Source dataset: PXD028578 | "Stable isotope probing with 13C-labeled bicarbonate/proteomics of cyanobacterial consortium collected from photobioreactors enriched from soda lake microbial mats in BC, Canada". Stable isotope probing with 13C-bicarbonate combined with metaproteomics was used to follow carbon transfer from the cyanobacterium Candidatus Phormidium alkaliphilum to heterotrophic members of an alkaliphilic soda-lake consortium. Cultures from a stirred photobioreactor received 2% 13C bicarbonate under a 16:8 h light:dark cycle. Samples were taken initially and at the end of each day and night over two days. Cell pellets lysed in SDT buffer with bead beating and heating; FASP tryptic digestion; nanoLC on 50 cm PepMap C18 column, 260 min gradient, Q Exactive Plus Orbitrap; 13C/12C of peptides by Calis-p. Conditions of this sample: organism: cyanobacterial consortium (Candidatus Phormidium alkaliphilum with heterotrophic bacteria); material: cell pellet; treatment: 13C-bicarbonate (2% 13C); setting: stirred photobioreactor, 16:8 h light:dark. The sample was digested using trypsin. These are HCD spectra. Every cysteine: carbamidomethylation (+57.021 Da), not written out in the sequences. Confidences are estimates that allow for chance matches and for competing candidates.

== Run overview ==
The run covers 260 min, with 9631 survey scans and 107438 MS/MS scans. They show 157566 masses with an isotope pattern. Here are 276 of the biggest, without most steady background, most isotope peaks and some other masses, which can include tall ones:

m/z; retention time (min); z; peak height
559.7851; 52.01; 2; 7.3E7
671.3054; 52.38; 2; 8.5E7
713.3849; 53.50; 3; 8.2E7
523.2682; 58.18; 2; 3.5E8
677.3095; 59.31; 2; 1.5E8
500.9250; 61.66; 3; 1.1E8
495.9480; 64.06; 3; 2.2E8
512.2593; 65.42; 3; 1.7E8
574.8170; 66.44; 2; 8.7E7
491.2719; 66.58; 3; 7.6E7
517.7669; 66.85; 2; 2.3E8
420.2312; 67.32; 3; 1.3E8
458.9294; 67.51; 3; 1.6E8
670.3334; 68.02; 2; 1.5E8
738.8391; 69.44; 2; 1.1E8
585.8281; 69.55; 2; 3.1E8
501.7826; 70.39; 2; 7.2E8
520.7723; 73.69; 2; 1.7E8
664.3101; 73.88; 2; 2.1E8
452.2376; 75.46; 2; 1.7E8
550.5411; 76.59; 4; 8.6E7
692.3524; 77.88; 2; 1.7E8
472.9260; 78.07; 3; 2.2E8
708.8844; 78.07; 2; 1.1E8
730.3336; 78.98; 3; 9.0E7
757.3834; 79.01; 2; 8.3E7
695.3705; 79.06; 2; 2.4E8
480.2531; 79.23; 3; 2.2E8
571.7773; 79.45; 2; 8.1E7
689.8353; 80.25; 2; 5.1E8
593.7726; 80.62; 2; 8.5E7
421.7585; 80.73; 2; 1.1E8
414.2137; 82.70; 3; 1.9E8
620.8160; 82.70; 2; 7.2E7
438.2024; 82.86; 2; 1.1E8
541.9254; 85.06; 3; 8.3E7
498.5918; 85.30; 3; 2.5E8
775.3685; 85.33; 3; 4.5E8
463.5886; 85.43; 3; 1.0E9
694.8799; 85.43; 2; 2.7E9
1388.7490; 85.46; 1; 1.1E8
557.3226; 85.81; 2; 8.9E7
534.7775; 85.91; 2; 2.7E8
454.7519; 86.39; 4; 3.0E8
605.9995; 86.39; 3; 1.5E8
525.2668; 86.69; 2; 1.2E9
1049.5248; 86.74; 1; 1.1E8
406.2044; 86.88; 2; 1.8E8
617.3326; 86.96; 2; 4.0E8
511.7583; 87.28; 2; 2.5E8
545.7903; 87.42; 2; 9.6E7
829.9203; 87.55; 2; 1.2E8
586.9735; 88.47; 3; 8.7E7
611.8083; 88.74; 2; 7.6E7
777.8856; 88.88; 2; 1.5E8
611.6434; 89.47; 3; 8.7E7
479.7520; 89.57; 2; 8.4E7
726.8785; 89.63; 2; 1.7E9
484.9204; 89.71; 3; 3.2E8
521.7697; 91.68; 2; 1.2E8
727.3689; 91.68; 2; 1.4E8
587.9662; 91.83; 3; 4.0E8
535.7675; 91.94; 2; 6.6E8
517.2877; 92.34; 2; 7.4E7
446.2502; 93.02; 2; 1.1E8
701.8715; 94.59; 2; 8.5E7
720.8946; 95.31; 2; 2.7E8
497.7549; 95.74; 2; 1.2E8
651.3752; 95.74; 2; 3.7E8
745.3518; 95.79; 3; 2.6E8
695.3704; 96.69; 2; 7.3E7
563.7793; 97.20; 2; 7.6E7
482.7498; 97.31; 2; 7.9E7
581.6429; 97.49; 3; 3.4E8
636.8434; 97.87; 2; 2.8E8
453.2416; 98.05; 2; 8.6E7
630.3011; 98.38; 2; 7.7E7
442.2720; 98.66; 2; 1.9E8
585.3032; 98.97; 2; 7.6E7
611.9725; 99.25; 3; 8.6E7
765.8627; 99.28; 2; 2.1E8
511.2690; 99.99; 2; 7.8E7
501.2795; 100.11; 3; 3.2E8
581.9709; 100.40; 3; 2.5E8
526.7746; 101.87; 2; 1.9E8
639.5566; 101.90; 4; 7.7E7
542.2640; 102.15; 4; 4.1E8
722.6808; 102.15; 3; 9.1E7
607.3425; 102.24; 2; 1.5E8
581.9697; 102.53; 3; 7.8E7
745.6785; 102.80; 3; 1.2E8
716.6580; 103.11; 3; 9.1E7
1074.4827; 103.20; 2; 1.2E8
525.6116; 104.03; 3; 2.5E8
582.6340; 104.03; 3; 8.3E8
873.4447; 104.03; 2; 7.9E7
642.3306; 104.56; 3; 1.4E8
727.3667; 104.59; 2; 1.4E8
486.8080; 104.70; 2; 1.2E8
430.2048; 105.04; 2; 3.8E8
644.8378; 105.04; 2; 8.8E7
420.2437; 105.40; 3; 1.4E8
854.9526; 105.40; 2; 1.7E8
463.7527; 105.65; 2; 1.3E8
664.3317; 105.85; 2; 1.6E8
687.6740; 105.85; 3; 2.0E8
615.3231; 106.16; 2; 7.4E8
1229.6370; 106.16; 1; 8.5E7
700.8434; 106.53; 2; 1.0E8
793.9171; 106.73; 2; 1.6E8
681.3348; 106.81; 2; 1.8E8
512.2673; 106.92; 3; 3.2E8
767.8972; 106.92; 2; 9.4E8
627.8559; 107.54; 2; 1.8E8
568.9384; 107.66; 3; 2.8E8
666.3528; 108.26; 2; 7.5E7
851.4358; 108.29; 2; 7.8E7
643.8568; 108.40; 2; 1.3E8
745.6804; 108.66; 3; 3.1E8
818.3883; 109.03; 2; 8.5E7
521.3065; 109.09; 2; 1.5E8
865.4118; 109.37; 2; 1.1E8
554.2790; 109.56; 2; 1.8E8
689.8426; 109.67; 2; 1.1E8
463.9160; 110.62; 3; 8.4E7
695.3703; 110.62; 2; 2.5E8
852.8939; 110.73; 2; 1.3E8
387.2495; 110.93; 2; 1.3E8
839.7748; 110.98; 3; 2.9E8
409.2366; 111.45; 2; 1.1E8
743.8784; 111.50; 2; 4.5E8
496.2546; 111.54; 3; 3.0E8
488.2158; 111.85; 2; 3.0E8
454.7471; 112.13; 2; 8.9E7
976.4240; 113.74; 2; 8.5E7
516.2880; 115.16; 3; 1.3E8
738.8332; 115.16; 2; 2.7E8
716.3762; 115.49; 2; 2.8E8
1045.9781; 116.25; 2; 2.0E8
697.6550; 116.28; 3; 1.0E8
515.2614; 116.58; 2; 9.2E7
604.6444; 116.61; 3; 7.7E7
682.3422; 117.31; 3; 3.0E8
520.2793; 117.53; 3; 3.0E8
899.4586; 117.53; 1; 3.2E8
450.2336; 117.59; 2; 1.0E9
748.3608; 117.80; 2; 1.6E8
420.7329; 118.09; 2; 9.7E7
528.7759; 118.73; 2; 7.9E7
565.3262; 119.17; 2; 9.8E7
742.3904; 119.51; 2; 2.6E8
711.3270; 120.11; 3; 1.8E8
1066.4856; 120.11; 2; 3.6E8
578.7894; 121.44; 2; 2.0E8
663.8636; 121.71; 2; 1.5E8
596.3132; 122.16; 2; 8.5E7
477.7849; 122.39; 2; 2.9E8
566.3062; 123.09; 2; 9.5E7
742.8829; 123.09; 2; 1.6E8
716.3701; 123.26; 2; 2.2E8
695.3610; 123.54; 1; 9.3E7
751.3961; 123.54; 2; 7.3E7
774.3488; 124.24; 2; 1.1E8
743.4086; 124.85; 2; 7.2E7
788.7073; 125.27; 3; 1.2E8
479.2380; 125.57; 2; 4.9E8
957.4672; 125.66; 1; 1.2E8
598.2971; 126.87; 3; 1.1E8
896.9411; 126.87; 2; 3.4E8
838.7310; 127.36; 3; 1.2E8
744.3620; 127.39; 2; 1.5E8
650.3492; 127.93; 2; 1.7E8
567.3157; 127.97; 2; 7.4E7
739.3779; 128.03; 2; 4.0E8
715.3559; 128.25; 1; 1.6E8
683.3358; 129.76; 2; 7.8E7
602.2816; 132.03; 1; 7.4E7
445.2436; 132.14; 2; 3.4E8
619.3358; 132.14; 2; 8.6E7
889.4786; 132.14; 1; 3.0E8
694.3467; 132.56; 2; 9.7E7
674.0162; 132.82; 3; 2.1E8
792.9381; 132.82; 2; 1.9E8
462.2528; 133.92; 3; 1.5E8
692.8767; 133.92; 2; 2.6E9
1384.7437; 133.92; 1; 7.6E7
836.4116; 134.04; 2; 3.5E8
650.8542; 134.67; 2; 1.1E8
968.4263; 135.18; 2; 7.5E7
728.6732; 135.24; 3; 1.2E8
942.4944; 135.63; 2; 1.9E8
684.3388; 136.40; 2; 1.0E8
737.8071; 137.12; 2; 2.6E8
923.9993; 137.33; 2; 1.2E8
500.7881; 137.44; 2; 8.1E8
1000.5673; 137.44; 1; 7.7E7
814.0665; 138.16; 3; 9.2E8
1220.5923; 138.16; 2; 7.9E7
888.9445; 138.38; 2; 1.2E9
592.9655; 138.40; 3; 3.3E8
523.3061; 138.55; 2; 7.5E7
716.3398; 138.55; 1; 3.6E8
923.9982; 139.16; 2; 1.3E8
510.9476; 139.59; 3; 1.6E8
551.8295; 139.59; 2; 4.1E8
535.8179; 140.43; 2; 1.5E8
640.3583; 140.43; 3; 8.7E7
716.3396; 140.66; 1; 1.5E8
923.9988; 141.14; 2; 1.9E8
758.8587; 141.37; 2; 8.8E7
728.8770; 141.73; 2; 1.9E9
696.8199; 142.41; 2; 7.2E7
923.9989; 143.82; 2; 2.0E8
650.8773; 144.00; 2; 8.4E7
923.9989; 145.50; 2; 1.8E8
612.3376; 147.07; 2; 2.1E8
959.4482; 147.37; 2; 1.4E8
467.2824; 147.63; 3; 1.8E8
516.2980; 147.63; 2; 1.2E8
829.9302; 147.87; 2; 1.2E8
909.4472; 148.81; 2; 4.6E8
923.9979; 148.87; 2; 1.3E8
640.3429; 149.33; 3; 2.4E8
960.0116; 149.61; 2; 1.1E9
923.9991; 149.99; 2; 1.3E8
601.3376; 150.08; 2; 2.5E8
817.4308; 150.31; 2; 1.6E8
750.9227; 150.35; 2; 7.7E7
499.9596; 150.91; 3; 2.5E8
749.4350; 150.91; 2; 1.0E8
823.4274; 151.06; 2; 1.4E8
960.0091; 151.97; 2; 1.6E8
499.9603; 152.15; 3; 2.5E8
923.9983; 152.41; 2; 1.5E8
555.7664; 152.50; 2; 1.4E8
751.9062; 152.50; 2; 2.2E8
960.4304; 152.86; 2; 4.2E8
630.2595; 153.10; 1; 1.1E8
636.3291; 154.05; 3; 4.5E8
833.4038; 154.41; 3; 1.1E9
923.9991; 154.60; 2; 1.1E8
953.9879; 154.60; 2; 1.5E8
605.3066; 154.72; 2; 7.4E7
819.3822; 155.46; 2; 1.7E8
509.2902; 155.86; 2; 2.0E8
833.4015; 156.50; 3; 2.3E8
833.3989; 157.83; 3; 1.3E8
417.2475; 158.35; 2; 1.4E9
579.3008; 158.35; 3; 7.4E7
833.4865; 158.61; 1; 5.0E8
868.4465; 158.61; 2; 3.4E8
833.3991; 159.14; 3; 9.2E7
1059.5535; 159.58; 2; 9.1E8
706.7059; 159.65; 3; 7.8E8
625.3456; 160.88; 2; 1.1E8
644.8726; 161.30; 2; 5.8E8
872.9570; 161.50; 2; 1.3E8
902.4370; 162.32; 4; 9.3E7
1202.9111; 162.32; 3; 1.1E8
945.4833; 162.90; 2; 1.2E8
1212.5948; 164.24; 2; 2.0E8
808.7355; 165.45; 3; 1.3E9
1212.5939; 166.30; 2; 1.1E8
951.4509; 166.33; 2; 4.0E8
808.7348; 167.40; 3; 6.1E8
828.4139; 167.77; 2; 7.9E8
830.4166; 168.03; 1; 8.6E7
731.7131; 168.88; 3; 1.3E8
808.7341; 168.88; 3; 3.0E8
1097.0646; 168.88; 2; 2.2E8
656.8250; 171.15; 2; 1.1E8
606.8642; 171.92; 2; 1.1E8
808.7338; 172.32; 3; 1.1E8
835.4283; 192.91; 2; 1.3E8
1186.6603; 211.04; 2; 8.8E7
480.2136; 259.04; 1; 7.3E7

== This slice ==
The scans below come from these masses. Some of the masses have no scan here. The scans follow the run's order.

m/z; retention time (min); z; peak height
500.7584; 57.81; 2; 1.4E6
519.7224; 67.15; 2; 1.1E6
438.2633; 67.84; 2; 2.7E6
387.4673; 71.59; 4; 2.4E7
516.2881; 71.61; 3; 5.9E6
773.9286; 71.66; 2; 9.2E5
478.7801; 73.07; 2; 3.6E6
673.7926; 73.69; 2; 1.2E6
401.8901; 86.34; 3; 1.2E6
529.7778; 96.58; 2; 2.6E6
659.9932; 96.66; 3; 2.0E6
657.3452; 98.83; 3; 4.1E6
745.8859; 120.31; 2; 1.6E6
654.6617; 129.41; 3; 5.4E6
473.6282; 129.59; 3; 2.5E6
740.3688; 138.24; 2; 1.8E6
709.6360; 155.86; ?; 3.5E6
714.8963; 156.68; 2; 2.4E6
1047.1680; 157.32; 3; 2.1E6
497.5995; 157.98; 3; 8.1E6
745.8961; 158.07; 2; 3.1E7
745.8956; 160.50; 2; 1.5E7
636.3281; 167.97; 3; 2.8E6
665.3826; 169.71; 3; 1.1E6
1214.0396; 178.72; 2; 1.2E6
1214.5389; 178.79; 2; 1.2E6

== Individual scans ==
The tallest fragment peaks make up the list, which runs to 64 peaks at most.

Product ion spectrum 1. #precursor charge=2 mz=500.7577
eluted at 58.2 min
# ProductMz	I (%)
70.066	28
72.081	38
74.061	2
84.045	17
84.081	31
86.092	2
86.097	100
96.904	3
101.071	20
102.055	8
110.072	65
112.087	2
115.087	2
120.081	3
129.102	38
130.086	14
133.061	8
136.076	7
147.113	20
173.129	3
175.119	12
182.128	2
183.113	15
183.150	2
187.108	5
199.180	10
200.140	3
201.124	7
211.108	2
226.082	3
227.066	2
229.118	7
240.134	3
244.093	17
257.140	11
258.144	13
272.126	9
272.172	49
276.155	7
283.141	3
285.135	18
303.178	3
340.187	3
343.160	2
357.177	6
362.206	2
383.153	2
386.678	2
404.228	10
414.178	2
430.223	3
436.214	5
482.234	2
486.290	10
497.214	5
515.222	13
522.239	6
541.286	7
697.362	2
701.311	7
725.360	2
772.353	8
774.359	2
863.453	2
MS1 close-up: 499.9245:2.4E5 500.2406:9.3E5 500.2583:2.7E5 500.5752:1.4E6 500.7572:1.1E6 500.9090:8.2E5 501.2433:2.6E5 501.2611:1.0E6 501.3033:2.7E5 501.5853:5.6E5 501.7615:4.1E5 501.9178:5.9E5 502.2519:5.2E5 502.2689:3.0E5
Hits: {"HFETPIEK": "99%"}
Assigned peaks: [(86.10, "imm L/I"), (110.07, "imm H"), (129.10, "y1-H2O"), (84.08, "imm K-NH3"), (70.07, "imm P"), (147.11, "y1"), (285.14, "b2"), (84.05, "imm E-H2O"), (130.09, "y1-NH3"), (258.14, "y2-H2O"), (515.22, "b4"), (257.14, "a2"), (486.29, "y4"), (102.06, "imm E"), (276.16, "y2"), (497.21, "b4-H2O"), (120.08, "imm F"), (340.19, "internal PIE"), (863.45, "y7"), (725.36, "b6"), (414.18, "b3"), (74.06, "imm T"), (697.36, "a6")]
Probably co-isolated: IDQVGDVACHTGAR (3+), giving y1 175.12, b2 229.12, y3 303.18, b3 357.18, y4 404.23, y5 541.29, y6 701.31, y7 772.35

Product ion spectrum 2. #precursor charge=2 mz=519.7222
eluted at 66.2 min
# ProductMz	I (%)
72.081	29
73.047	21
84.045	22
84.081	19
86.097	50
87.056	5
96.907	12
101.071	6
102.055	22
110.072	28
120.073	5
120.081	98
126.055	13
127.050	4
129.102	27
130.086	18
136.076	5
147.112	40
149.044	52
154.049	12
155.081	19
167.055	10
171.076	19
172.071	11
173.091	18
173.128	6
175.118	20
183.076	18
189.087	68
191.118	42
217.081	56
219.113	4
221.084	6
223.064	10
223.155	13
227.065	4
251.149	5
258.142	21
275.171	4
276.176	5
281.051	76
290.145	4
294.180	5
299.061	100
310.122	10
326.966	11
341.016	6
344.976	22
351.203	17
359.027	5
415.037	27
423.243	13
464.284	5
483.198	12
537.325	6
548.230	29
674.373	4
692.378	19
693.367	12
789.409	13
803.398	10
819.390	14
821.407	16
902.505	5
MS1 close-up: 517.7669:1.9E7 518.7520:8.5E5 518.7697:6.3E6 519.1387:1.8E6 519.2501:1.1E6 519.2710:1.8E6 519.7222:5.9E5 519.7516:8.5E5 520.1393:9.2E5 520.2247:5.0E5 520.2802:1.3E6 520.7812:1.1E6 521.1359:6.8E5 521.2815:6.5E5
Hits: {"EDFVEEDR": "90%"}
Assigned peaks: [(120.08, "imm F"), (217.08, "a2"), (72.08, "imm V"), (548.23, "y4"), (84.05, "imm E-H2O"), (102.06, "a1"), (175.12, "y1"), (227.07, "b2-H2O"), (290.15, "y2")]

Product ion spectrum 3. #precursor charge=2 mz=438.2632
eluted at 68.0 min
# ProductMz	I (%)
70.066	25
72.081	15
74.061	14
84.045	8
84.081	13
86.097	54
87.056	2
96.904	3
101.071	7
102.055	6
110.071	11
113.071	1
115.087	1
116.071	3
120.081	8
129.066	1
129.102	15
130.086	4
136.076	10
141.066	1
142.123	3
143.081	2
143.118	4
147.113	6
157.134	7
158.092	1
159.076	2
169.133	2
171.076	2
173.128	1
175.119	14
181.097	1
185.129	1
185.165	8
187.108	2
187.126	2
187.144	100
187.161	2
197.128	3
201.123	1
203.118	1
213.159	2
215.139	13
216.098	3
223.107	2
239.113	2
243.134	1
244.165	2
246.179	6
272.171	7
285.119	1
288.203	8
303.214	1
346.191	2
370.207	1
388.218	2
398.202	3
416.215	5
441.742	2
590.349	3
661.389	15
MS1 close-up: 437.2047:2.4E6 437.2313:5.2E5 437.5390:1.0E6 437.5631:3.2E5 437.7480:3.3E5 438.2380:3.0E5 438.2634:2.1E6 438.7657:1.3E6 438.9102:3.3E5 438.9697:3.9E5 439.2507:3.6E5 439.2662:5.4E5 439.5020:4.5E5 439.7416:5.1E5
Hits: {"TIAGSSLVK": "95%"}
Assigned peaks: [(187.14, "a2"), (86.10, "imm L/I"), (661.39, "y7"), (129.10, "y1-H2O"), (72.08, "imm V"), (74.06, "a1"), (215.14, "b2"), (84.08, "imm K-NH3"), (185.17, "internal LV-CO"), (101.07, "internal AG-CO"), (157.13, "internal IA-CO"), (246.18, "y2"), (147.11, "y1"), (130.09, "y1-NH3"), (197.13, "b2-H2O"), (216.10, "internal AGS"), (590.35, "y6"), (213.16, "internal LV"), (129.07, "internal AG"), (185.13, "internal IA"), (173.13, "internal SL-CO"), (201.12, "internal SL")]

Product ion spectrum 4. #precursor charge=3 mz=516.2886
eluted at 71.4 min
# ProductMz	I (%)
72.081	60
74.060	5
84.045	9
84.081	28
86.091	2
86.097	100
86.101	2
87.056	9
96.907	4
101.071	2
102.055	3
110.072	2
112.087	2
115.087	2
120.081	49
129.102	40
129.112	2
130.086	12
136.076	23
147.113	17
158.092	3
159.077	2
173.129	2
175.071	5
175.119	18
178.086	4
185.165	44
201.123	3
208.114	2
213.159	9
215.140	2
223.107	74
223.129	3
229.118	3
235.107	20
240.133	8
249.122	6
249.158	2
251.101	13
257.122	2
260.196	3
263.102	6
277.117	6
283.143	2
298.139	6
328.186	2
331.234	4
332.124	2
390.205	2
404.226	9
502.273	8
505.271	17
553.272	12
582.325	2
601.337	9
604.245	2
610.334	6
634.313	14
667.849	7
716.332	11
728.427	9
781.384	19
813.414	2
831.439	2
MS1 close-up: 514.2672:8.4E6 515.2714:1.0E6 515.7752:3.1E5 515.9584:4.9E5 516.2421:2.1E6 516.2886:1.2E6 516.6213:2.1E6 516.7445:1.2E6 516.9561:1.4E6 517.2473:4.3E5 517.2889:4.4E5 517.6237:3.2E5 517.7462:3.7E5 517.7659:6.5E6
Hits: {"VIDFSEKPKGDALK": "90%"}
Assigned peaks: [(86.10, "imm L/I"), (72.08, "imm V"), (120.08, "imm F"), (185.17, "a2"), (129.10, "y1-H2O"), (84.08, "imm K-NH3"), (235.11, "internal FS"), (147.11, "y1"), (130.09, "y1-NH3"), (213.16, "b2"), (728.43, "y7"), (84.05, "imm E-H2O"), (601.34, "y11-H2O 2+"), (667.85, "y12 2+"), (610.33, "y11 2+"), (263.10, "internal DF"), (74.06, "y1 2+"), (331.23, "y3"), (102.06, "imm E"), (260.20, "y2"), (229.12, "internal ID"), (201.12, "internal ID-CO"), (582.33, "internal PKGDAL"), (328.19, "b3")]
Probably co-isolated: SYFETGTAR (2+), giving y1 175.12, b2 251.10, y4 404.23, y5 505.27, y6 634.31, y7 781.38

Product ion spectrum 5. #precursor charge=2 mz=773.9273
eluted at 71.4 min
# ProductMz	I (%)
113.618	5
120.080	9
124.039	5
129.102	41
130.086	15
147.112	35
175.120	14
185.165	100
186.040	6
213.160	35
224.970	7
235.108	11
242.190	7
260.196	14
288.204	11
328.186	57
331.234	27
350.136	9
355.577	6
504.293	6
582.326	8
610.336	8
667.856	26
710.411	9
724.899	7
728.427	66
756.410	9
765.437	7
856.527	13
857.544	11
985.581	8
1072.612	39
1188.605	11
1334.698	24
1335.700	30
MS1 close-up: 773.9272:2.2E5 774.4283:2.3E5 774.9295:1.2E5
Same neutral mass as scan 4, at another charge and at about the same time. Shared peaks include that scan's b2, b3, y1, y2, y3, y7, y11 2+ and y12 2+.
Hits: {"VIDFSEKPKGDALK": "99%"}
Assigned peaks: [(185.17, "a2"), (728.43, "y7"), (328.19, "b3"), (129.10, "y1-H2O"), (1072.61, "y10"), (213.16, "b2"), (147.11, "y1"), (1335.70, "y12 iso1"), (331.23, "y3"), (667.86, "y12 2+"), (1334.70, "y12"), (130.09, "y1-NH3"), (260.20, "y2"), (856.53, "y8"), (235.11, "internal FS"), (120.08, "imm F"), (350.14, "internal DFS"), (710.41, "y7-H2O"), (985.58, "y9"), (610.34, "y11 2+"), (582.33, "internal PKGDAL")]

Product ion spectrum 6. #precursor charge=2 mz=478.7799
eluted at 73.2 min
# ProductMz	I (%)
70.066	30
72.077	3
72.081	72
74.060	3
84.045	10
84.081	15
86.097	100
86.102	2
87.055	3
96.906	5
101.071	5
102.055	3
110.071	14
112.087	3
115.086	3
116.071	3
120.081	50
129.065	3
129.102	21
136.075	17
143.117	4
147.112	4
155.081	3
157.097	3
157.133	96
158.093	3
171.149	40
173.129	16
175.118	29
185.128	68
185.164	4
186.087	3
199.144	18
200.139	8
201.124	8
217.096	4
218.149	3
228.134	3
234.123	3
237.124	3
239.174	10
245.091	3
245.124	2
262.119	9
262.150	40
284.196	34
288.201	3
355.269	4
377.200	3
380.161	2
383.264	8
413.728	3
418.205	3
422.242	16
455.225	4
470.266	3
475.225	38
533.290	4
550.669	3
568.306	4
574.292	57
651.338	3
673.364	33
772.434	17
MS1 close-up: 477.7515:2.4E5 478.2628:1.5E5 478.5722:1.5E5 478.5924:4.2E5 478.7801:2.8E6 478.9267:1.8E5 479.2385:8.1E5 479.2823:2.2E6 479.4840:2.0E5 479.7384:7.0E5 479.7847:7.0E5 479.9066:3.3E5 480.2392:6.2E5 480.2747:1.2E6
Hits: {"AIVVVGNER": "99%"}
Assigned peaks: [(86.10, "imm L/I"), (157.13, "a2"), (72.08, "imm V"), (185.13, "b2"), (574.29, "y5"), (171.15, "internal VV-CO"), (475.23, "y4"), (284.20, "b3"), (673.36, "y6"), (175.12, "y1"), (129.10, "internal VG-CO"), (199.14, "internal VV"), (772.43, "y7"), (84.05, "imm E-H2O"), (383.26, "b4"), (355.27, "a4"), (112.09, "imm R-NH3"), (418.21, "y3"), (102.06, "imm E"), (87.06, "imm N"), (470.27, "precursor-NH3 2+"), (158.09, "y1-NH3"), (157.10, "internal VG")]

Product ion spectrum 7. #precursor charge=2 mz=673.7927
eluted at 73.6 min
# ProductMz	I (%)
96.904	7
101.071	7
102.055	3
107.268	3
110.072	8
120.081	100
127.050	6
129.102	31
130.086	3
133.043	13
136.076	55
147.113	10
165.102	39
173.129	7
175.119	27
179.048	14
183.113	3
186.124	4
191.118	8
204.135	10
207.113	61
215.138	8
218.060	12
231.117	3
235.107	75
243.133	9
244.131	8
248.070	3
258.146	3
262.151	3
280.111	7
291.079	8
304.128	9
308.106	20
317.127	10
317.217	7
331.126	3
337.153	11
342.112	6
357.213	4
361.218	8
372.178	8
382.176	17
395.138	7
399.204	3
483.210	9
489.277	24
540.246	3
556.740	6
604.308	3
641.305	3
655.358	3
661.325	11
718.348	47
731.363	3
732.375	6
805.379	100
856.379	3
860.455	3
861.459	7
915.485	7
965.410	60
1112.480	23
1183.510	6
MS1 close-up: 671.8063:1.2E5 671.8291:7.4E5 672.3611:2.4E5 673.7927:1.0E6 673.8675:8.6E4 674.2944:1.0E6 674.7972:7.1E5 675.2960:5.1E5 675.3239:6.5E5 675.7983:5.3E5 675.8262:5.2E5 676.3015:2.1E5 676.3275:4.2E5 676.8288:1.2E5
Hits: {"YAFCSGGDQSVR": "99%"}
Assigned peaks: [(805.38, "y8"), (120.08, "imm F"), (235.11, "b2"), (207.11, "a2"), (965.41, "y9"), (136.08, "imm Y"), (718.35, "y7"), (175.12, "y1"), (489.28, "y4"), (1112.48, "y10"), (308.11, "internal FC"), (382.18, "b3"), (133.04, "imm C(cam)"), (661.33, "y6"), (483.21, "y9 2+"), (361.22, "y3"), (101.07, "imm Q"), (280.11, "internal FC-CO"), (395.14, "internal FCS"), (1183.51, "y11"), (556.74, "y10 2+"), (604.31, "y5"), (331.13, "internal DQS"), (248.07, "internal CS")]

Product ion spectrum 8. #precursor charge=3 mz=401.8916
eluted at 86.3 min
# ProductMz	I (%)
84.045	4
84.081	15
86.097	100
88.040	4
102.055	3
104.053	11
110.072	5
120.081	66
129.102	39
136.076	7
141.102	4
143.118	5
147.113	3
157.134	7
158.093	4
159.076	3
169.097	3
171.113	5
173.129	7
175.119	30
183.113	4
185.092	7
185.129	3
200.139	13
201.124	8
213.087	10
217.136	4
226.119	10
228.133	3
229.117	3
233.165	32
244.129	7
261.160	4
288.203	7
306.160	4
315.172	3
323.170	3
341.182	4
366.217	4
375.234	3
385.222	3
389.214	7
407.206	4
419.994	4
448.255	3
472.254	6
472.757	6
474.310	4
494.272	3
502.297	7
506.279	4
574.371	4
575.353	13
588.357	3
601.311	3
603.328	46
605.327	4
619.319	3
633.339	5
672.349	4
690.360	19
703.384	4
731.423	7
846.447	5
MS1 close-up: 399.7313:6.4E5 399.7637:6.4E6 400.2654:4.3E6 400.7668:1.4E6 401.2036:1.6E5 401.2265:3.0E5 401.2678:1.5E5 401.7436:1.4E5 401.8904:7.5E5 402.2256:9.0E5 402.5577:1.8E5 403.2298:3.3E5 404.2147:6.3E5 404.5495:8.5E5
Hits: {"LFPDKPVTMR": "65%", "IFPDKPVTMR": "35%"}
Assigned peaks under the best match: [(86.10, "imm L/I"), (120.08, "imm F"), (603.33, "y5"), (233.17, "a2"), (175.12, "y1"), (84.08, "imm K-NH3"), (104.05, "imm M"), (213.09, "internal PD"), (201.12, "internal VT"), (185.09, "internal PD-CO"), (244.13, "internal DK"), (173.13, "internal VT-CO"), (731.42, "y6"), (472.76, "y8 2+ iso1"), (472.25, "y8 2+"), (846.45, "y7"), (158.09, "y1-NH3"), (261.16, "b2"), (183.11, "internal VT-H2O"), (407.21, "y3"), (341.18, "b6-NH3 2+"), (88.04, "imm D"), (306.16, "y2"), (366.22, "y6 2+"), (506.28, "y4"), (315.17, "y8 3+")]

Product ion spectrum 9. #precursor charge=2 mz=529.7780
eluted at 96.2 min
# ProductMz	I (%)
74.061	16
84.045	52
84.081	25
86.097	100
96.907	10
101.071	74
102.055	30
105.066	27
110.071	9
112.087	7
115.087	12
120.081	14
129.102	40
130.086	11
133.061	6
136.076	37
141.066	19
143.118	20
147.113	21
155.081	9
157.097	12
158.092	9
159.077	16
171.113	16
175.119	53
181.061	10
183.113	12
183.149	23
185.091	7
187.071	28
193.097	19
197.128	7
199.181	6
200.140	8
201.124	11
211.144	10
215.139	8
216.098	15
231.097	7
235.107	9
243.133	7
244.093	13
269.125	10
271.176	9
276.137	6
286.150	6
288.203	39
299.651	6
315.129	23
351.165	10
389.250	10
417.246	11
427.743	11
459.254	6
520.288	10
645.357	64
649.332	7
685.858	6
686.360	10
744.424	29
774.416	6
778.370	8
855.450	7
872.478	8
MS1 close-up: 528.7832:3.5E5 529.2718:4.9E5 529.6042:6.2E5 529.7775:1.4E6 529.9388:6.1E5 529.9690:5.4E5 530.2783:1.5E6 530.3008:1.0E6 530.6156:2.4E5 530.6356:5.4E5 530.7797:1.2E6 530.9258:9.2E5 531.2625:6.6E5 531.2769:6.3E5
Hits: {"ADQVDLEIR": "99%"}
Assigned peaks: [(86.10, "imm L/I"), (101.07, "imm Q"), (645.36, "y5"), (175.12, "y1"), (84.05, "imm E-H2O"), (288.20, "y2"), (102.06, "imm E"), (744.42, "y6"), (187.07, "b2"), (315.13, "b3"), (159.08, "a2"), (427.74, "y7-H2O 2+"), (417.25, "y3"), (271.18, "y2-NH3"), (158.09, "y1-NH3"), (872.48, "y7"), (112.09, "imm R-NH3"), (855.45, "y7-NH3")]

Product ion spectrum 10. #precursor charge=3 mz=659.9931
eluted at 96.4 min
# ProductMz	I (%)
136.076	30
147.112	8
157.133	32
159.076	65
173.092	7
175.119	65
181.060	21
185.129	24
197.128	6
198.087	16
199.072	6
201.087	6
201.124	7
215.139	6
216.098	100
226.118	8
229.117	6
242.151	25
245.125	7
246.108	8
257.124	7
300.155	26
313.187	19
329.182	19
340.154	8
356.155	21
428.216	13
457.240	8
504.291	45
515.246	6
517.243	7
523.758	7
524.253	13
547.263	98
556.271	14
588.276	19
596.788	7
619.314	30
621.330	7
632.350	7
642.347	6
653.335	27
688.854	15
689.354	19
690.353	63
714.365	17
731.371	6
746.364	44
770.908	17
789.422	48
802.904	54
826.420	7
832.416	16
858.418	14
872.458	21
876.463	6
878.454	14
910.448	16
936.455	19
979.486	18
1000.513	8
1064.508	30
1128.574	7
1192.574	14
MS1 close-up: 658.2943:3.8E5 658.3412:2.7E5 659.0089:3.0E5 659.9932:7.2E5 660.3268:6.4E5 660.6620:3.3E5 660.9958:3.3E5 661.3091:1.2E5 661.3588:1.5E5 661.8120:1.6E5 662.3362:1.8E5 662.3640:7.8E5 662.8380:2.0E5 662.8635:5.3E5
Hits: {"SASQLDALQQM[Oxidation]VADSNKR": "99%"}
Assigned peaks: [(216.10, "internal SQ"), (159.08, "b2"), (175.12, "y1"), (690.35, "y6"), (802.90, "y14 2+"), (789.42, "y7"), (504.29, "y4"), (746.36, "y13 2+"), (157.13, "internal AL-CO"), (1064.51, "y9"), (619.31, "y5"), (653.34, "y11 2+"), (300.16, "internal LDA"), (242.15, "internal QL"), (185.13, "internal AL"), (872.46, "y8-CH4SO"), (356.16, "b4-H2O"), (936.46, "y8"), (313.19, "internal ALQ"), (329.18, "internal SQL"), (588.28, "y10-NH3 2+"), (689.35, "y12 2+ iso1"), (714.37, "y13-CH4SO 2+"), (770.91, "y14-CH4SO 2+"), (910.45, "y16 2+"), (198.09, "internal SQ-H2O"), (688.85, "y12 2+"), (858.42, "y15-NH3 2+"), (1192.57, "y10"), (878.45, "y16-CH4SO 2+"), (524.25, "y9-NH3 2+"), (428.22, "internal QLDA"), (246.11, "b3"), (1000.51, "y9-CH4SO"), (596.79, "y10 2+"), (523.76, "y9-H2O 2+"), (257.12, "internal QQ"), (1128.57, "y10-CH4SO"), (621.33, "y11-CH4SO 2+"), (517.24, "internal LQQM[Oxidation]"), (201.12, "internal LD-CO"), (229.12, "internal LD")]

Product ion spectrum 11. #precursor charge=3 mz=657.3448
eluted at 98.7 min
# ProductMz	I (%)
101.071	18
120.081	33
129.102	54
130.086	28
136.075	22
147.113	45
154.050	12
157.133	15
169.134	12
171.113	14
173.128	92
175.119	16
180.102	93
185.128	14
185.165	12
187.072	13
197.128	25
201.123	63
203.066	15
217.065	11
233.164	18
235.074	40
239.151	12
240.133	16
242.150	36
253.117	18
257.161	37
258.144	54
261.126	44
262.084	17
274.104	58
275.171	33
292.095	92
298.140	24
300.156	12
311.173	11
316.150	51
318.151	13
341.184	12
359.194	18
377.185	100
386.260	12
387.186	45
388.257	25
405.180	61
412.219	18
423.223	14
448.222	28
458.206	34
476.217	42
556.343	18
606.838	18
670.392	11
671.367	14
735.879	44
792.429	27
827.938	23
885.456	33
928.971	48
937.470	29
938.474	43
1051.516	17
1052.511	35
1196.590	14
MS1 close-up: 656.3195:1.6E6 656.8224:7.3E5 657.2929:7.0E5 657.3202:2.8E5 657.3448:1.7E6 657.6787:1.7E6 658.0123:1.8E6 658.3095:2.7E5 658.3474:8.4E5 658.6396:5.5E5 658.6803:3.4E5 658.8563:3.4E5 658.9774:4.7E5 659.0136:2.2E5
Hits: {"ISDAIEEGTIRDNPAIQK": "99%"}
Assigned peaks: [(173.13, "a2"), (201.12, "b2"), (274.10, "internal SDA"), (129.10, "y1-H2O"), (258.14, "y2-NH3"), (316.15, "b3"), (928.97, "y17 2+"), (147.11, "y1"), (387.19, "b4"), (735.88, "y13 2+"), (257.16, "y2-H2O"), (275.17, "y2"), (885.46, "y16 2+"), (130.09, "y1-NH3"), (792.43, "y14 2+"), (388.26, "y3"), (298.14, "b3-H2O"), (827.94, "y15 2+"), (359.19, "a4"), (101.07, "imm Q"), (556.34, "y5"), (606.84, "y11 2+"), (671.37, "y12 2+"), (300.16, "internal DAI"), (670.39, "y6")]

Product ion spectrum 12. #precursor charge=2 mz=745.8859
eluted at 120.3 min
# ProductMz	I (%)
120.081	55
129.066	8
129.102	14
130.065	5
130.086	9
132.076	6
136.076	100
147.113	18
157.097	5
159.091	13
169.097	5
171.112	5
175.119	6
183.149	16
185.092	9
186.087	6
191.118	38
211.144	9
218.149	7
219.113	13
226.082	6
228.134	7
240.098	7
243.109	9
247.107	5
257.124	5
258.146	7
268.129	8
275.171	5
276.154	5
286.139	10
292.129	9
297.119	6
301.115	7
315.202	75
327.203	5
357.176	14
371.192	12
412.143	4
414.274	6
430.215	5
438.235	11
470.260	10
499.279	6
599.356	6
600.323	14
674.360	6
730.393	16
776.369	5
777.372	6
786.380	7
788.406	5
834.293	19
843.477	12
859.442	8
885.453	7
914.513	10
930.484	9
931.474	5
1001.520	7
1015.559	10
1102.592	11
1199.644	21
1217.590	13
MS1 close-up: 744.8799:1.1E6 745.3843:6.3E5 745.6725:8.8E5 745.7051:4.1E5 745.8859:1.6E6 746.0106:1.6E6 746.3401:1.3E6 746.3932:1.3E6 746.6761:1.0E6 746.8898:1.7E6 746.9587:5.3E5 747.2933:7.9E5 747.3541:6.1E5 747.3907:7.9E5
Hits: {"GAYPSTAIMNAVPAK": "99%"}
Assigned peaks: [(136.08, "imm Y"), (315.20, "y3"), (1199.64, "y12"), (147.11, "y1"), (730.39, "y7"), (129.10, "y1-H2O"), (600.32, "y12 2+"), (357.18, "internal PSTA"), (843.48, "y8"), (1102.59, "y11"), (470.26, "internal PSTAI"), (914.51, "y9"), (1015.56, "y10"), (286.14, "internal PST"), (185.09, "internal PS"), (130.09, "y1-NH3"), (292.13, "b3"), (268.13, "internal PST-H2O"), (129.07, "b2"), (218.15, "y2"), (414.27, "y4"), (499.28, "y10-H2O 2+"), (186.09, "internal NA"), (599.36, "y6"), (171.11, "internal AV"), (169.10, "internal PA"), (157.10, "internal PS-CO")]

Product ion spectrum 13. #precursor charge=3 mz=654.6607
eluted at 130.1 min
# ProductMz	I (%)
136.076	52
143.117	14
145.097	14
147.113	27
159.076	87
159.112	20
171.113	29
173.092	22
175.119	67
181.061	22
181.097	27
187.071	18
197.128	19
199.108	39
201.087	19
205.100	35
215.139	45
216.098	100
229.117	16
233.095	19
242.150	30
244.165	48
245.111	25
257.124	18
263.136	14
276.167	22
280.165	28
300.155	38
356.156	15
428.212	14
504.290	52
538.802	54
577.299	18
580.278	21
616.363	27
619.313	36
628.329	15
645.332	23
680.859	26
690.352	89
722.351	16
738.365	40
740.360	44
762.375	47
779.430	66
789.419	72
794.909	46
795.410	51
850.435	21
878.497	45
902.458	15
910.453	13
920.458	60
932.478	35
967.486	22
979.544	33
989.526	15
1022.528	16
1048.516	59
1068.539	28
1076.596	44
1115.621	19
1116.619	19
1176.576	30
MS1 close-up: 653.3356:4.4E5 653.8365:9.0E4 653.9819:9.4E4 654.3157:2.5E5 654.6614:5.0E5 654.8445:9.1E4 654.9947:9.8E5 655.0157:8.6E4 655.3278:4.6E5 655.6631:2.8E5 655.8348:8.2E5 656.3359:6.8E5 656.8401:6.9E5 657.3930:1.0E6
Compared with scan 10, this peptide measures about 16.00 Da lighter. Recurring here: scan 10's b2, y1, y4, y5, y6 and y7. Moved by the same mass, divided by the ion's charge: scan 10's y8 to 920.46, y9 to 1048.52, y10 to 1176.58, y11 2+ to 645.33, y12 2+ to 680.86.
Hits: {"SASQLDALQQMVADSNKR": "99%"}
Assigned peaks: [(690.35, "y6"), (159.08, "b2"), (789.42, "y7"), (175.12, "y1"), (920.46, "y8"), (1048.52, "y9"), (504.29, "y4"), (795.41, "y14 2+ iso1"), (794.91, "y14 2+"), (738.37, "y13 2+"), (300.16, "internal LDA"), (619.31, "y5"), (1176.58, "y10"), (680.86, "y12 2+"), (645.33, "y11 2+"), (580.28, "y10-NH3 2+"), (902.46, "y16 2+"), (356.16, "b4-H2O"), (428.21, "internal QLDA")]

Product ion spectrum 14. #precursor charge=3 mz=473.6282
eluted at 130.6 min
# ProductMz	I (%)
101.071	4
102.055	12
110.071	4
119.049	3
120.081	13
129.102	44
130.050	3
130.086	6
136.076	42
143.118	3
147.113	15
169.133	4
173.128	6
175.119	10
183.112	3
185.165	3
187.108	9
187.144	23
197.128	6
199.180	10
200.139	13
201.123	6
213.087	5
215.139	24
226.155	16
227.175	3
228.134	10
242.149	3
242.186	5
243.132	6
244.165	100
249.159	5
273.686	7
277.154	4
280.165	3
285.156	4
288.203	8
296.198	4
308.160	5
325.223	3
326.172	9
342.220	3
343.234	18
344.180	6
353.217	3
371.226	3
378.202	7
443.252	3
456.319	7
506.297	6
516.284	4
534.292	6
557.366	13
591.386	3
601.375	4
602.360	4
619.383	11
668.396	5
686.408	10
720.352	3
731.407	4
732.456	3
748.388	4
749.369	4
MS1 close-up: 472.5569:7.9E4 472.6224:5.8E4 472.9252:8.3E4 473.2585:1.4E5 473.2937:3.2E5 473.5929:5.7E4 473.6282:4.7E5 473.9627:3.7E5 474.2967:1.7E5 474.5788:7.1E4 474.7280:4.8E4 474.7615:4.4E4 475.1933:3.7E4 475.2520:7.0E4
Hits: {"LKTLYLETIVPK picked at isotope +1": "99%"}
Assigned peaks: [(244.17, "y2"), (129.10, "y1-H2O"), (136.08, "imm Y"), (215.14, "internal TL"), (187.14, "internal TL-CO"), (343.23, "b3"), (226.16, "y2-H2O"), (147.11, "y1"), (557.37, "y5"), (102.06, "imm E"), (619.38, "b5"), (686.41, "y6"), (326.17, "internal LET-H2O"), (378.20, "internal TLY"), (456.32, "b4"), (506.30, "internal KTLY"), (344.18, "internal LET"), (130.09, "y1-NH3"), (243.13, "internal LE"), (197.13, "internal VP"), (249.16, "internal LY-CO"), (668.40, "y6-H2O"), (242.19, "b2"), (277.15, "internal LY"), (601.38, "b5-H2O"), (169.13, "internal VP-CO"), (602.36, "b5-NH3"), (443.25, "internal ETIV"), (591.39, "a5"), (325.22, "b3-H2O")]

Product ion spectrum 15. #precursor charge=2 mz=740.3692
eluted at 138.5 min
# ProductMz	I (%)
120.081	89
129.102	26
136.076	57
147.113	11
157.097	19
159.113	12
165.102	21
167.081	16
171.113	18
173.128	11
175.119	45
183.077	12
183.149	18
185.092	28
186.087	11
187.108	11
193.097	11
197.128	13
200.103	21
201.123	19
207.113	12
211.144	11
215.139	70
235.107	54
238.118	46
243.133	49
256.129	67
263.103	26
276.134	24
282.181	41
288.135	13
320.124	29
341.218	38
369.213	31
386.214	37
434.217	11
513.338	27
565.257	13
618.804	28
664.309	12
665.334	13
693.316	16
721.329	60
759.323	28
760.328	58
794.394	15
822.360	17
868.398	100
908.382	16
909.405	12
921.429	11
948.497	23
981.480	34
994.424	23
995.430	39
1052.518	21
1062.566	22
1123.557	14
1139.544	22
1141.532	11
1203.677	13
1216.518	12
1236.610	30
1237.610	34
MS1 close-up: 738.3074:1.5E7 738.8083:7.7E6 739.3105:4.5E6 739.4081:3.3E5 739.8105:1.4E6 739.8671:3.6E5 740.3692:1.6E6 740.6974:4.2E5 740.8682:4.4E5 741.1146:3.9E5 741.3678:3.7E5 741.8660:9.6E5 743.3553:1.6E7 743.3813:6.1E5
Hits: {"LEPSAIFGTQMER picked at isotope +1": "99%"}
Assigned peaks: [(868.40, "y7"), (120.08, "imm F"), (215.14, "a2"), (256.13, "internal PSA"), (721.33, "y6"), (243.13, "b2"), (238.12, "internal PSA-H2O"), (175.12, "y1"), (1237.61, "y11 iso1"), (981.48, "y8"), (369.21, "internal PSAI"), (1236.61, "y11"), (618.80, "y11 2+"), (1139.54, "y10"), (1052.52, "y9"), (664.31, "y5")]

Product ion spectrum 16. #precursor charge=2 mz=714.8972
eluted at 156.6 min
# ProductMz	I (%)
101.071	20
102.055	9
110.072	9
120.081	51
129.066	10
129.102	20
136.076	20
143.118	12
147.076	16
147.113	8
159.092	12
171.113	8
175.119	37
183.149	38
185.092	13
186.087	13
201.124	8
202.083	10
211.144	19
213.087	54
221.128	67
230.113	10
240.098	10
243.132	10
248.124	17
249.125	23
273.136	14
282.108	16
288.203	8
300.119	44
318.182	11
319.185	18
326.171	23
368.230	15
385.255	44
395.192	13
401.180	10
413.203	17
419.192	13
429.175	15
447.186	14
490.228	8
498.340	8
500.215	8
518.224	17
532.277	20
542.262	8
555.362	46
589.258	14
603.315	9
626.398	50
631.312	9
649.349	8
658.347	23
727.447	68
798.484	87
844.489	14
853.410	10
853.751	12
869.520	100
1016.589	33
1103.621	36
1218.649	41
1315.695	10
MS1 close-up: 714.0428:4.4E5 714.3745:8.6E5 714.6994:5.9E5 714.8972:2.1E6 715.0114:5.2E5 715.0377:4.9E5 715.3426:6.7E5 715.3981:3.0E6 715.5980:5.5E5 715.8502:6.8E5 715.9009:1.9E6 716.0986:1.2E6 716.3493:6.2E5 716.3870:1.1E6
Hits: {"LPDSFAATAGLPIR": "99%"}
Assigned peaks: [(869.52, "y9"), (798.48, "y8"), (727.45, "y7"), (213.09, "internal PD"), (120.08, "imm F"), (626.40, "y6"), (555.36, "y5"), (385.26, "y3"), (300.12, "internal PDS"), (1218.65, "y12"), (183.15, "a2"), (175.12, "y1"), (1103.62, "y11"), (1016.59, "y10"), (326.17, "b3"), (101.07, "internal AG-CO"), (211.14, "b2"), (413.20, "b4"), (518.22, "internal PDSFA"), (282.11, "internal PDS-H2O"), (368.23, "y3-NH3"), (589.26, "internal PDSFAA"), (447.19, "internal PDSF"), (395.19, "b4-H2O"), (185.09, "internal PD-CO"), (143.12, "internal GL-CO"), (230.11, "internal TAG"), (129.07, "internal AG"), (1315.70, "y13"), (631.31, "b6"), (603.32, "a6"), (171.11, "internal GL"), (288.20, "y2"), (542.26, "b5-H2O"), (498.34, "y4"), (649.35, "y13-H2O 2+")]

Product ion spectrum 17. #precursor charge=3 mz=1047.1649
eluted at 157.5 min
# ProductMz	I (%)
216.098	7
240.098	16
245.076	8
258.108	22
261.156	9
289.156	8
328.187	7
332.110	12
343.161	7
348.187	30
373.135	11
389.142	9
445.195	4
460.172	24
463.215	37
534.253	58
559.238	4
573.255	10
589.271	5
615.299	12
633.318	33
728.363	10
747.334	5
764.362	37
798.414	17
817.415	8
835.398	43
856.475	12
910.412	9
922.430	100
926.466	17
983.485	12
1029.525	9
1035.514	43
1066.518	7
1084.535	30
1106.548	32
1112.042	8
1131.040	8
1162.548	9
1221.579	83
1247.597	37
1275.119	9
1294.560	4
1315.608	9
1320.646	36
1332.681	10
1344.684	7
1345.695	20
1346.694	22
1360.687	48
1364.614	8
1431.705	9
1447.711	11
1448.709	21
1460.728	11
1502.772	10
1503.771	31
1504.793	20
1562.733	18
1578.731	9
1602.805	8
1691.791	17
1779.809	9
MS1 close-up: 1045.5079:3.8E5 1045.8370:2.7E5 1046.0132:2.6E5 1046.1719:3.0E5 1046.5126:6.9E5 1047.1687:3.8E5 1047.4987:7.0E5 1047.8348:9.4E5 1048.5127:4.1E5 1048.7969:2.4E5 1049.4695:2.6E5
Hits: {"ADLEM[Oxidation]Q[Deamidated]IESLTEELAYLKKNHEEEMK picked at isotope +1": "20%", "ADLEM[Oxidation]QIESLTEELAYLKKN[Deamidated]HEEEMK picked at isotope +1": "20%", "YFPNVPEDLETLLEDTDIEFLREDAR": "15%", "ADLEM[Oxidation]QIESLTEELAYLKKNHEEEMK picked at isotope +2": "10%"}
Assigned peaks under the best match: [(1448.71, "y11"), (1431.71, "y11-NH3"), (1112.04, "b19 2+")]

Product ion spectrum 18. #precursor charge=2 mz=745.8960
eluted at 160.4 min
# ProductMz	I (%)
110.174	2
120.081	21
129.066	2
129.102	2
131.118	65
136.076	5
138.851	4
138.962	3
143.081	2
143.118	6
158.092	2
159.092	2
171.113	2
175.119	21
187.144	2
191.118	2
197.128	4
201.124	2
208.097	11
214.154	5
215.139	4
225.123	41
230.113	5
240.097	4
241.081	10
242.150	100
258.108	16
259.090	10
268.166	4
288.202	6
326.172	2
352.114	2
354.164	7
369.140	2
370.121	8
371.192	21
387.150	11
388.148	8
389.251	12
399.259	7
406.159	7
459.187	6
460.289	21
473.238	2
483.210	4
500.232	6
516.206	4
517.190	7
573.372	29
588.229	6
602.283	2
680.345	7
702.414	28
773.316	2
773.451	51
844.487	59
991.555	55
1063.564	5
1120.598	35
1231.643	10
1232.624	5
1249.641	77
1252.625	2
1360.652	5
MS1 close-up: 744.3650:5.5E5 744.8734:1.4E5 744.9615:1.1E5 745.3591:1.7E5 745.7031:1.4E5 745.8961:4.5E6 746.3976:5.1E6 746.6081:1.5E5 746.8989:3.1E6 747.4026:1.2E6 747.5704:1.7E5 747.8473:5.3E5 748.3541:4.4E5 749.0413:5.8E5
Hits: {"LQEEFAAELATLR": "99%"}
Assigned peaks: [(242.15, "b2"), (1249.64, "y11"), (844.49, "y8"), (991.56, "y9"), (773.45, "y7"), (225.12, "b2-NH3"), (1120.60, "y10"), (573.37, "y5"), (702.41, "y6"), (371.19, "b3"), (175.12, "y1"), (460.29, "y4"), (120.08, "imm F"), (258.11, "internal QE"), (389.25, "y3"), (387.15, "internal QEE"), (259.09, "internal EE"), (241.08, "internal EE-H2O"), (388.15, "internal EEF-H2O"), (354.16, "b3-NH3"), (399.26, "internal LATL"), (680.35, "y12-H2O 2+"), (406.16, "internal EEF"), (500.23, "b4"), (288.20, "y2"), (214.15, "a2"), (230.11, "internal QE-CO"), (1232.62, "y11-NH3"), (215.14, "internal TL"), (197.13, "internal TL-H2O"), (240.10, "internal QE-H2O"), (483.21, "b4-NH3"), (187.14, "internal TL-CO"), (158.09, "y1-NH3"), (369.14, "internal QEE-H2O"), (143.08, "internal AA")]

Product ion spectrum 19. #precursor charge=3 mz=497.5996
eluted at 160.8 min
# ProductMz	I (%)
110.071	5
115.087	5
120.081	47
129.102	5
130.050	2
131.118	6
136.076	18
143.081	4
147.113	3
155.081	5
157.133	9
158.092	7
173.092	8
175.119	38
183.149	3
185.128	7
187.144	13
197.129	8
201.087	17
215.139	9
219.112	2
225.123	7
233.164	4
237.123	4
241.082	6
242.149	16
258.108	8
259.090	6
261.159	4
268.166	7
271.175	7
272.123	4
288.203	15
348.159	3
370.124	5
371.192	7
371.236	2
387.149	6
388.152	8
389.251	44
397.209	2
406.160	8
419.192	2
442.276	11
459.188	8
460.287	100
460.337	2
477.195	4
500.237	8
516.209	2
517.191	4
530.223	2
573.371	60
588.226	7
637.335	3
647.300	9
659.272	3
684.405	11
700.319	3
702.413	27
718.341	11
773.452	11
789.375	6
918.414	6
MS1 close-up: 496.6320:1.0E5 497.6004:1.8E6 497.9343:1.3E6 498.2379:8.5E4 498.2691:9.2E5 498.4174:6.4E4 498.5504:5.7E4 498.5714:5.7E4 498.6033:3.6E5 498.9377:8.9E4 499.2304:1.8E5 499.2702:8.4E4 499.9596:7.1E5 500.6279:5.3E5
Same neutral mass as scan 18, at another charge and at about the same time. Shared peaks include scan 18's b4, y1, y2, y3, y4, y5, y6 and y7.
Hits: {"LQEEFAAELATLR": "99%"}
Assigned peaks: [(460.29, "y4"), (573.37, "y5"), (120.08, "imm F"), (389.25, "y3"), (175.12, "y1"), (702.41, "y6"), (201.09, "internal AE"), (242.15, "b2"), (288.20, "y2"), (187.14, "internal TL-CO"), (684.41, "y6-H2O"), (442.28, "y4-H2O"), (773.45, "y7"), (718.34, "b6"), (157.13, "internal LA-CO"), (647.30, "b5"), (215.14, "internal TL"), (500.24, "b4"), (406.16, "internal EEF"), (173.09, "internal AT"), (258.11, "internal QE"), (197.13, "internal TL-H2O"), (388.15, "internal EEF-H2O"), (371.19, "b3"), (271.18, "y2-NH3"), (185.13, "internal LA"), (158.09, "y1-NH3"), (225.12, "b2-NH3"), (789.38, "b7"), (259.09, "internal EE"), (241.08, "internal EE-H2O"), (387.15, "internal QEE"), (918.41, "b8"), (155.08, "internal AT-H2O"), (115.09, "internal AA-CO"), (477.20, "internal EEFA"), (143.08, "internal AA"), (272.12, "internal AAE"), (371.24, "y3-H2O"), (419.19, "internal EFAA"), (219.11, "internal FA")]

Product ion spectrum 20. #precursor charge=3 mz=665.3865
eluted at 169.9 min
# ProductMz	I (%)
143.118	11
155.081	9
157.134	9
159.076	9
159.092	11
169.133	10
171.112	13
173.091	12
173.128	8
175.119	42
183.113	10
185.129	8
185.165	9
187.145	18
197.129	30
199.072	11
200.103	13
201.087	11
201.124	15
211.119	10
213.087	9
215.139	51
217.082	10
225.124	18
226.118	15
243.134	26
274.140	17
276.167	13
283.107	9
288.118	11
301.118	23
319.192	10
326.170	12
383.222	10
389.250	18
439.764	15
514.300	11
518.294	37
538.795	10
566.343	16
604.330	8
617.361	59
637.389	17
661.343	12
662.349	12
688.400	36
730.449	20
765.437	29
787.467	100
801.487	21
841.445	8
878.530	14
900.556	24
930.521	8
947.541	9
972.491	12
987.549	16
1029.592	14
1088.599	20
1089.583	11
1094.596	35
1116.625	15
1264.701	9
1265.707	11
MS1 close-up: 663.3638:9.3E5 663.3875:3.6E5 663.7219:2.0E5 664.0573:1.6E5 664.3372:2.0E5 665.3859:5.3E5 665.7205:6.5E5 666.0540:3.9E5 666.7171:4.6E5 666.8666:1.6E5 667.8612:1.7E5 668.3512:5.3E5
Hits: {"ARPQIAQLSELGLVELTR": "99%"}
Assigned peaks: [(787.47, "y7"), (617.36, "y5"), (215.14, "internal LT"), (175.12, "y1"), (518.29, "y4"), (1094.60, "b10"), (197.13, "internal LT-H2O"), (765.44, "b7"), (243.13, "internal EL"), (900.56, "y8"), (730.45, "y6"), (225.12, "internal EL-H2O"), (187.15, "internal LT-CO"), (389.25, "y3"), (566.34, "b5"), (226.12, "internal PQ"), (439.76, "b8 2+"), (201.12, "internal LS"), (1116.63, "y10"), (1029.59, "y9"), (276.17, "y2"), (200.10, "internal AQ"), (171.11, "internal LG"), (143.12, "internal LG-CO"), (199.07, "internal SE-H2O"), (1265.71, "b12 iso1"), (183.11, "internal LS-H2O"), (211.12, "b2-NH3"), (217.08, "internal SE"), (383.22, "b7 2+"), (319.19, "b6 2+"), (538.80, "b10-H2O 2+"), (947.54, "b9-H2O"), (1264.70, "b12"), (157.13, "internal IA-CO"), (173.13, "internal LS-CO"), (185.13, "internal IA")]

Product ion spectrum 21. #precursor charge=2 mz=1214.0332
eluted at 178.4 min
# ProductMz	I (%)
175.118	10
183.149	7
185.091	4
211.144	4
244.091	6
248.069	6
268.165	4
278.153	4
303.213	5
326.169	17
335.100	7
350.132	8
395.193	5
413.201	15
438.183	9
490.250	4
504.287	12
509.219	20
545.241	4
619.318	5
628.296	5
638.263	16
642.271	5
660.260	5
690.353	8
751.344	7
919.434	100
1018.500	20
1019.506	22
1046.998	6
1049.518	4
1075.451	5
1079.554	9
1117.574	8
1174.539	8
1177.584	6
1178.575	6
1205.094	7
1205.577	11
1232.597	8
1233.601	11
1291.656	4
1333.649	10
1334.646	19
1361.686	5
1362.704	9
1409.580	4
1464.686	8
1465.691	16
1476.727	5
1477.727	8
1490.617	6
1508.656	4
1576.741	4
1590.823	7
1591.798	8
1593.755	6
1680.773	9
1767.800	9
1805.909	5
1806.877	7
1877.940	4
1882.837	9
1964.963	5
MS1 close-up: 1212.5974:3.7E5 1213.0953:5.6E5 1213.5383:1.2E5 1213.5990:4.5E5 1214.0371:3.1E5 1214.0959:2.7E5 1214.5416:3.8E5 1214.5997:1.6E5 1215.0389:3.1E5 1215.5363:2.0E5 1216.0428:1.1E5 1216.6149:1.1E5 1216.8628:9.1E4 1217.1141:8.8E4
Hits: {"SCSPIDSSQ[Deamidated]MTDVVPALEACMK": "98%"}
Assigned peaks: [(919.43, "y8"), (1019.51, "y9 iso1"), (1018.50, "y9"), (509.22, "y4"), (326.17, "internal PID"), (638.26, "y5"), (413.20, "internal SPID"), (1233.60, "y11 iso1"), (1333.65, "y12"), (438.18, "y3"), (1767.80, "y16"), (1680.77, "y15"), (1882.84, "y17"), (1232.60, "y11"), (1464.69, "y13"), (1117.57, "y10"), (183.15, "internal PI-CO"), (751.34, "y6"), (335.10, "b3"), (1047.00, "y19 2+"), (248.07, "b2"), (1593.76, "y14"), (1490.62, "b14-H2O"), (660.26, "b6"), (278.15, "y2"), (185.09, "internal SP"), (545.24, "b5"), (211.14, "internal PI"), (1409.58, "b13"), (268.17, "internal VPA")]

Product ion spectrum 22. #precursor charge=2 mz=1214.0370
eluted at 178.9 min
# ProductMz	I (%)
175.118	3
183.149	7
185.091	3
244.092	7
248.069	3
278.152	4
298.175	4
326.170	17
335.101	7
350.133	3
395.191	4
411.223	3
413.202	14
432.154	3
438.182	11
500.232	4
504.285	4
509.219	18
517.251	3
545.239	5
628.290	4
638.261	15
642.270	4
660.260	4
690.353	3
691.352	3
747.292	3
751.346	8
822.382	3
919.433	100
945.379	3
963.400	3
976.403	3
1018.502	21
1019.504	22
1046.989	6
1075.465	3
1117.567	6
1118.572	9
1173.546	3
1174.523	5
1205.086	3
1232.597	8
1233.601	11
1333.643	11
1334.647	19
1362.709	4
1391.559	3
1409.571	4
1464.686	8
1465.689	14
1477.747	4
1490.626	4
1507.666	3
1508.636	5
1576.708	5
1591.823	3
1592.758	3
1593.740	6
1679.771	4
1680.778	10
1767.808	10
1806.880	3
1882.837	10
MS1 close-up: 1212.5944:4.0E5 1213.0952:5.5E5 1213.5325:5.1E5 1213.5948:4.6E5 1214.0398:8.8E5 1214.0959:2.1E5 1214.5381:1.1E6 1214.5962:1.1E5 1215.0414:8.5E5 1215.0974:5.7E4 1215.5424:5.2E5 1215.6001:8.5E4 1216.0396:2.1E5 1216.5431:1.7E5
Same precursor as scan 21. The peaks in common include scan 21's y10, y11, y12, y13, y14, y16, y17 and y19 2+.
Hits: {"SCSPIDSSQ[Deamidated]MTDVVPALEACMK": "90%"}
Assigned peaks: [(919.43, "y8"), (1019.50, "y9 iso1"), (1018.50, "y9"), (509.22, "y4"), (326.17, "internal PID"), (638.26, "y5"), (413.20, "internal SPID"), (1333.64, "y12"), (438.18, "y3"), (1233.60, "y11 iso1"), (1882.84, "y17"), (1767.81, "y16"), (751.35, "y6"), (1232.60, "y11"), (1464.69, "y13"), (335.10, "b3"), (1117.57, "y10"), (1593.74, "y14"), (1046.99, "y19 2+"), (1576.71, "y14-NH3"), (545.24, "b5"), (298.18, "internal SPI"), (500.23, "internal PIDSS"), (278.15, "y2"), (660.26, "b6"), (822.38, "y7"), (248.07, "b2"), (747.29, "b7"), (432.15, "b4"), (411.22, "internal DVVP"), (185.09, "internal SP")]

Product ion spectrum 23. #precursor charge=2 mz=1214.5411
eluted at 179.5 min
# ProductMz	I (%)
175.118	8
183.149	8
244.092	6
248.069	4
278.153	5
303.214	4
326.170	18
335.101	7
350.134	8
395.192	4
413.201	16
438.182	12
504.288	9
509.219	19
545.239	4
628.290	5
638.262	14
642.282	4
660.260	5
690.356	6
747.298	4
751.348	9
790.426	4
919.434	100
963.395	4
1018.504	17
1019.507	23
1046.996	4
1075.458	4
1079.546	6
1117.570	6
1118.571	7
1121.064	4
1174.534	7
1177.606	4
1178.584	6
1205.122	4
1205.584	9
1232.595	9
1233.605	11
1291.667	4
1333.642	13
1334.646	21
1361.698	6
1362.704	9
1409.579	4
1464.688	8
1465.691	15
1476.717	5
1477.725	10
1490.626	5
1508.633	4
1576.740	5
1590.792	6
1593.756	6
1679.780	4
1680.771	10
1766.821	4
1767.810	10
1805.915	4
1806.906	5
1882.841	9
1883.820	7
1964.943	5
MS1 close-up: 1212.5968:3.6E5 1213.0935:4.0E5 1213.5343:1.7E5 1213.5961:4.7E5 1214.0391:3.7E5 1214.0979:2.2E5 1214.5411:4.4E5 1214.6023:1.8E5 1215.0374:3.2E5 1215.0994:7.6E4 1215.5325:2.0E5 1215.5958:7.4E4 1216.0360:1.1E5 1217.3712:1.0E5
Hits: {"SCSPIDSSQMTDVVPALEACMK picked at isotope +2": "65%", "SCSPIDSSQ[Deamidated]MTDVVPALEACMK picked at isotope +1": "30%"}
Assigned peaks under the best match: [(919.43, "y8"), (1019.51, "y9 iso1"), (1334.65, "y12 iso1"), (509.22, "y4"), (326.17, "internal PID"), (1018.50, "y9"), (413.20, "internal SPID"), (1465.69, "y13 iso1"), (638.26, "y5"), (1333.64, "y12"), (438.18, "y3"), (1233.61, "y11 iso1"), (1767.81, "y16 iso1"), (1680.77, "y15 iso1"), (751.35, "y6"), (1232.60, "y11"), (1464.69, "y13"), (1118.57, "y10 iso1"), (335.10, "b3"), (1117.57, "y10"), (628.29, "internal PIDSSQ"), (660.26, "b6"), (1490.63, "b14-NH3"), (278.15, "y2"), (545.24, "b5"), (1679.78, "y15"), (1766.82, "y16"), (248.07, "b2"), (747.30, "b7")]

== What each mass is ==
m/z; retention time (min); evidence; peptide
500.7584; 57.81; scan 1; HFETPIEK
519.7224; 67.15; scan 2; EDFVEEDR
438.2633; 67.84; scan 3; TIAGSSLVK
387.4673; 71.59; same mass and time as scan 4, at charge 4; VIDFSEKPKGDALK
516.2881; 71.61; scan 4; VIDFSEKPKGDALK
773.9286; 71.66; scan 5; VIDFSEKPKGDALK
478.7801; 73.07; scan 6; AIVVVGNER
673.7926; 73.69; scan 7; YAFCSGGDQSVR
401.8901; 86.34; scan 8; LFPDKPVTMR (I or L uncertain)
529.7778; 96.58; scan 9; ADQVDLEIR
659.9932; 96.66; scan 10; SASQLDALQQM[Oxidation]VADSNKR
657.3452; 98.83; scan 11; ISDAIEEGTIRDNPAIQK
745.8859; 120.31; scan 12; GAYPSTAIMNAVPAK
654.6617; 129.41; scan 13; SASQLDALQQMVADSNKR
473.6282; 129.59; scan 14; LKTLYLETIVPK picked at isotope +1
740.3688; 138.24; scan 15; LEPSAIFGTQMER picked at isotope +1
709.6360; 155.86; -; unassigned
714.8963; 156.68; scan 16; LPDSFAATAGLPIR
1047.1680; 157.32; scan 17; ADLEM[Oxidation]Q[Deamidated]IESLTEELAYLKKNHEEEMK picked at isotope +1 (only a guess)
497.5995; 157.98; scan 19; LQEEFAAELATLR
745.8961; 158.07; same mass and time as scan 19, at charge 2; LQEEFAAELATLR
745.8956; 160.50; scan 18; LQEEFAAELATLR
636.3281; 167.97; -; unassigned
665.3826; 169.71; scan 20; ARPQIAQLSELGLVELTR
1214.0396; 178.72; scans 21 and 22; SCSPIDSSQ[Deamidated]MTDVVPALEACMK
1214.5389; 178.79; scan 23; SCSPIDSSQMTDVVPALEACMK picked at isotope +2 (uncertain)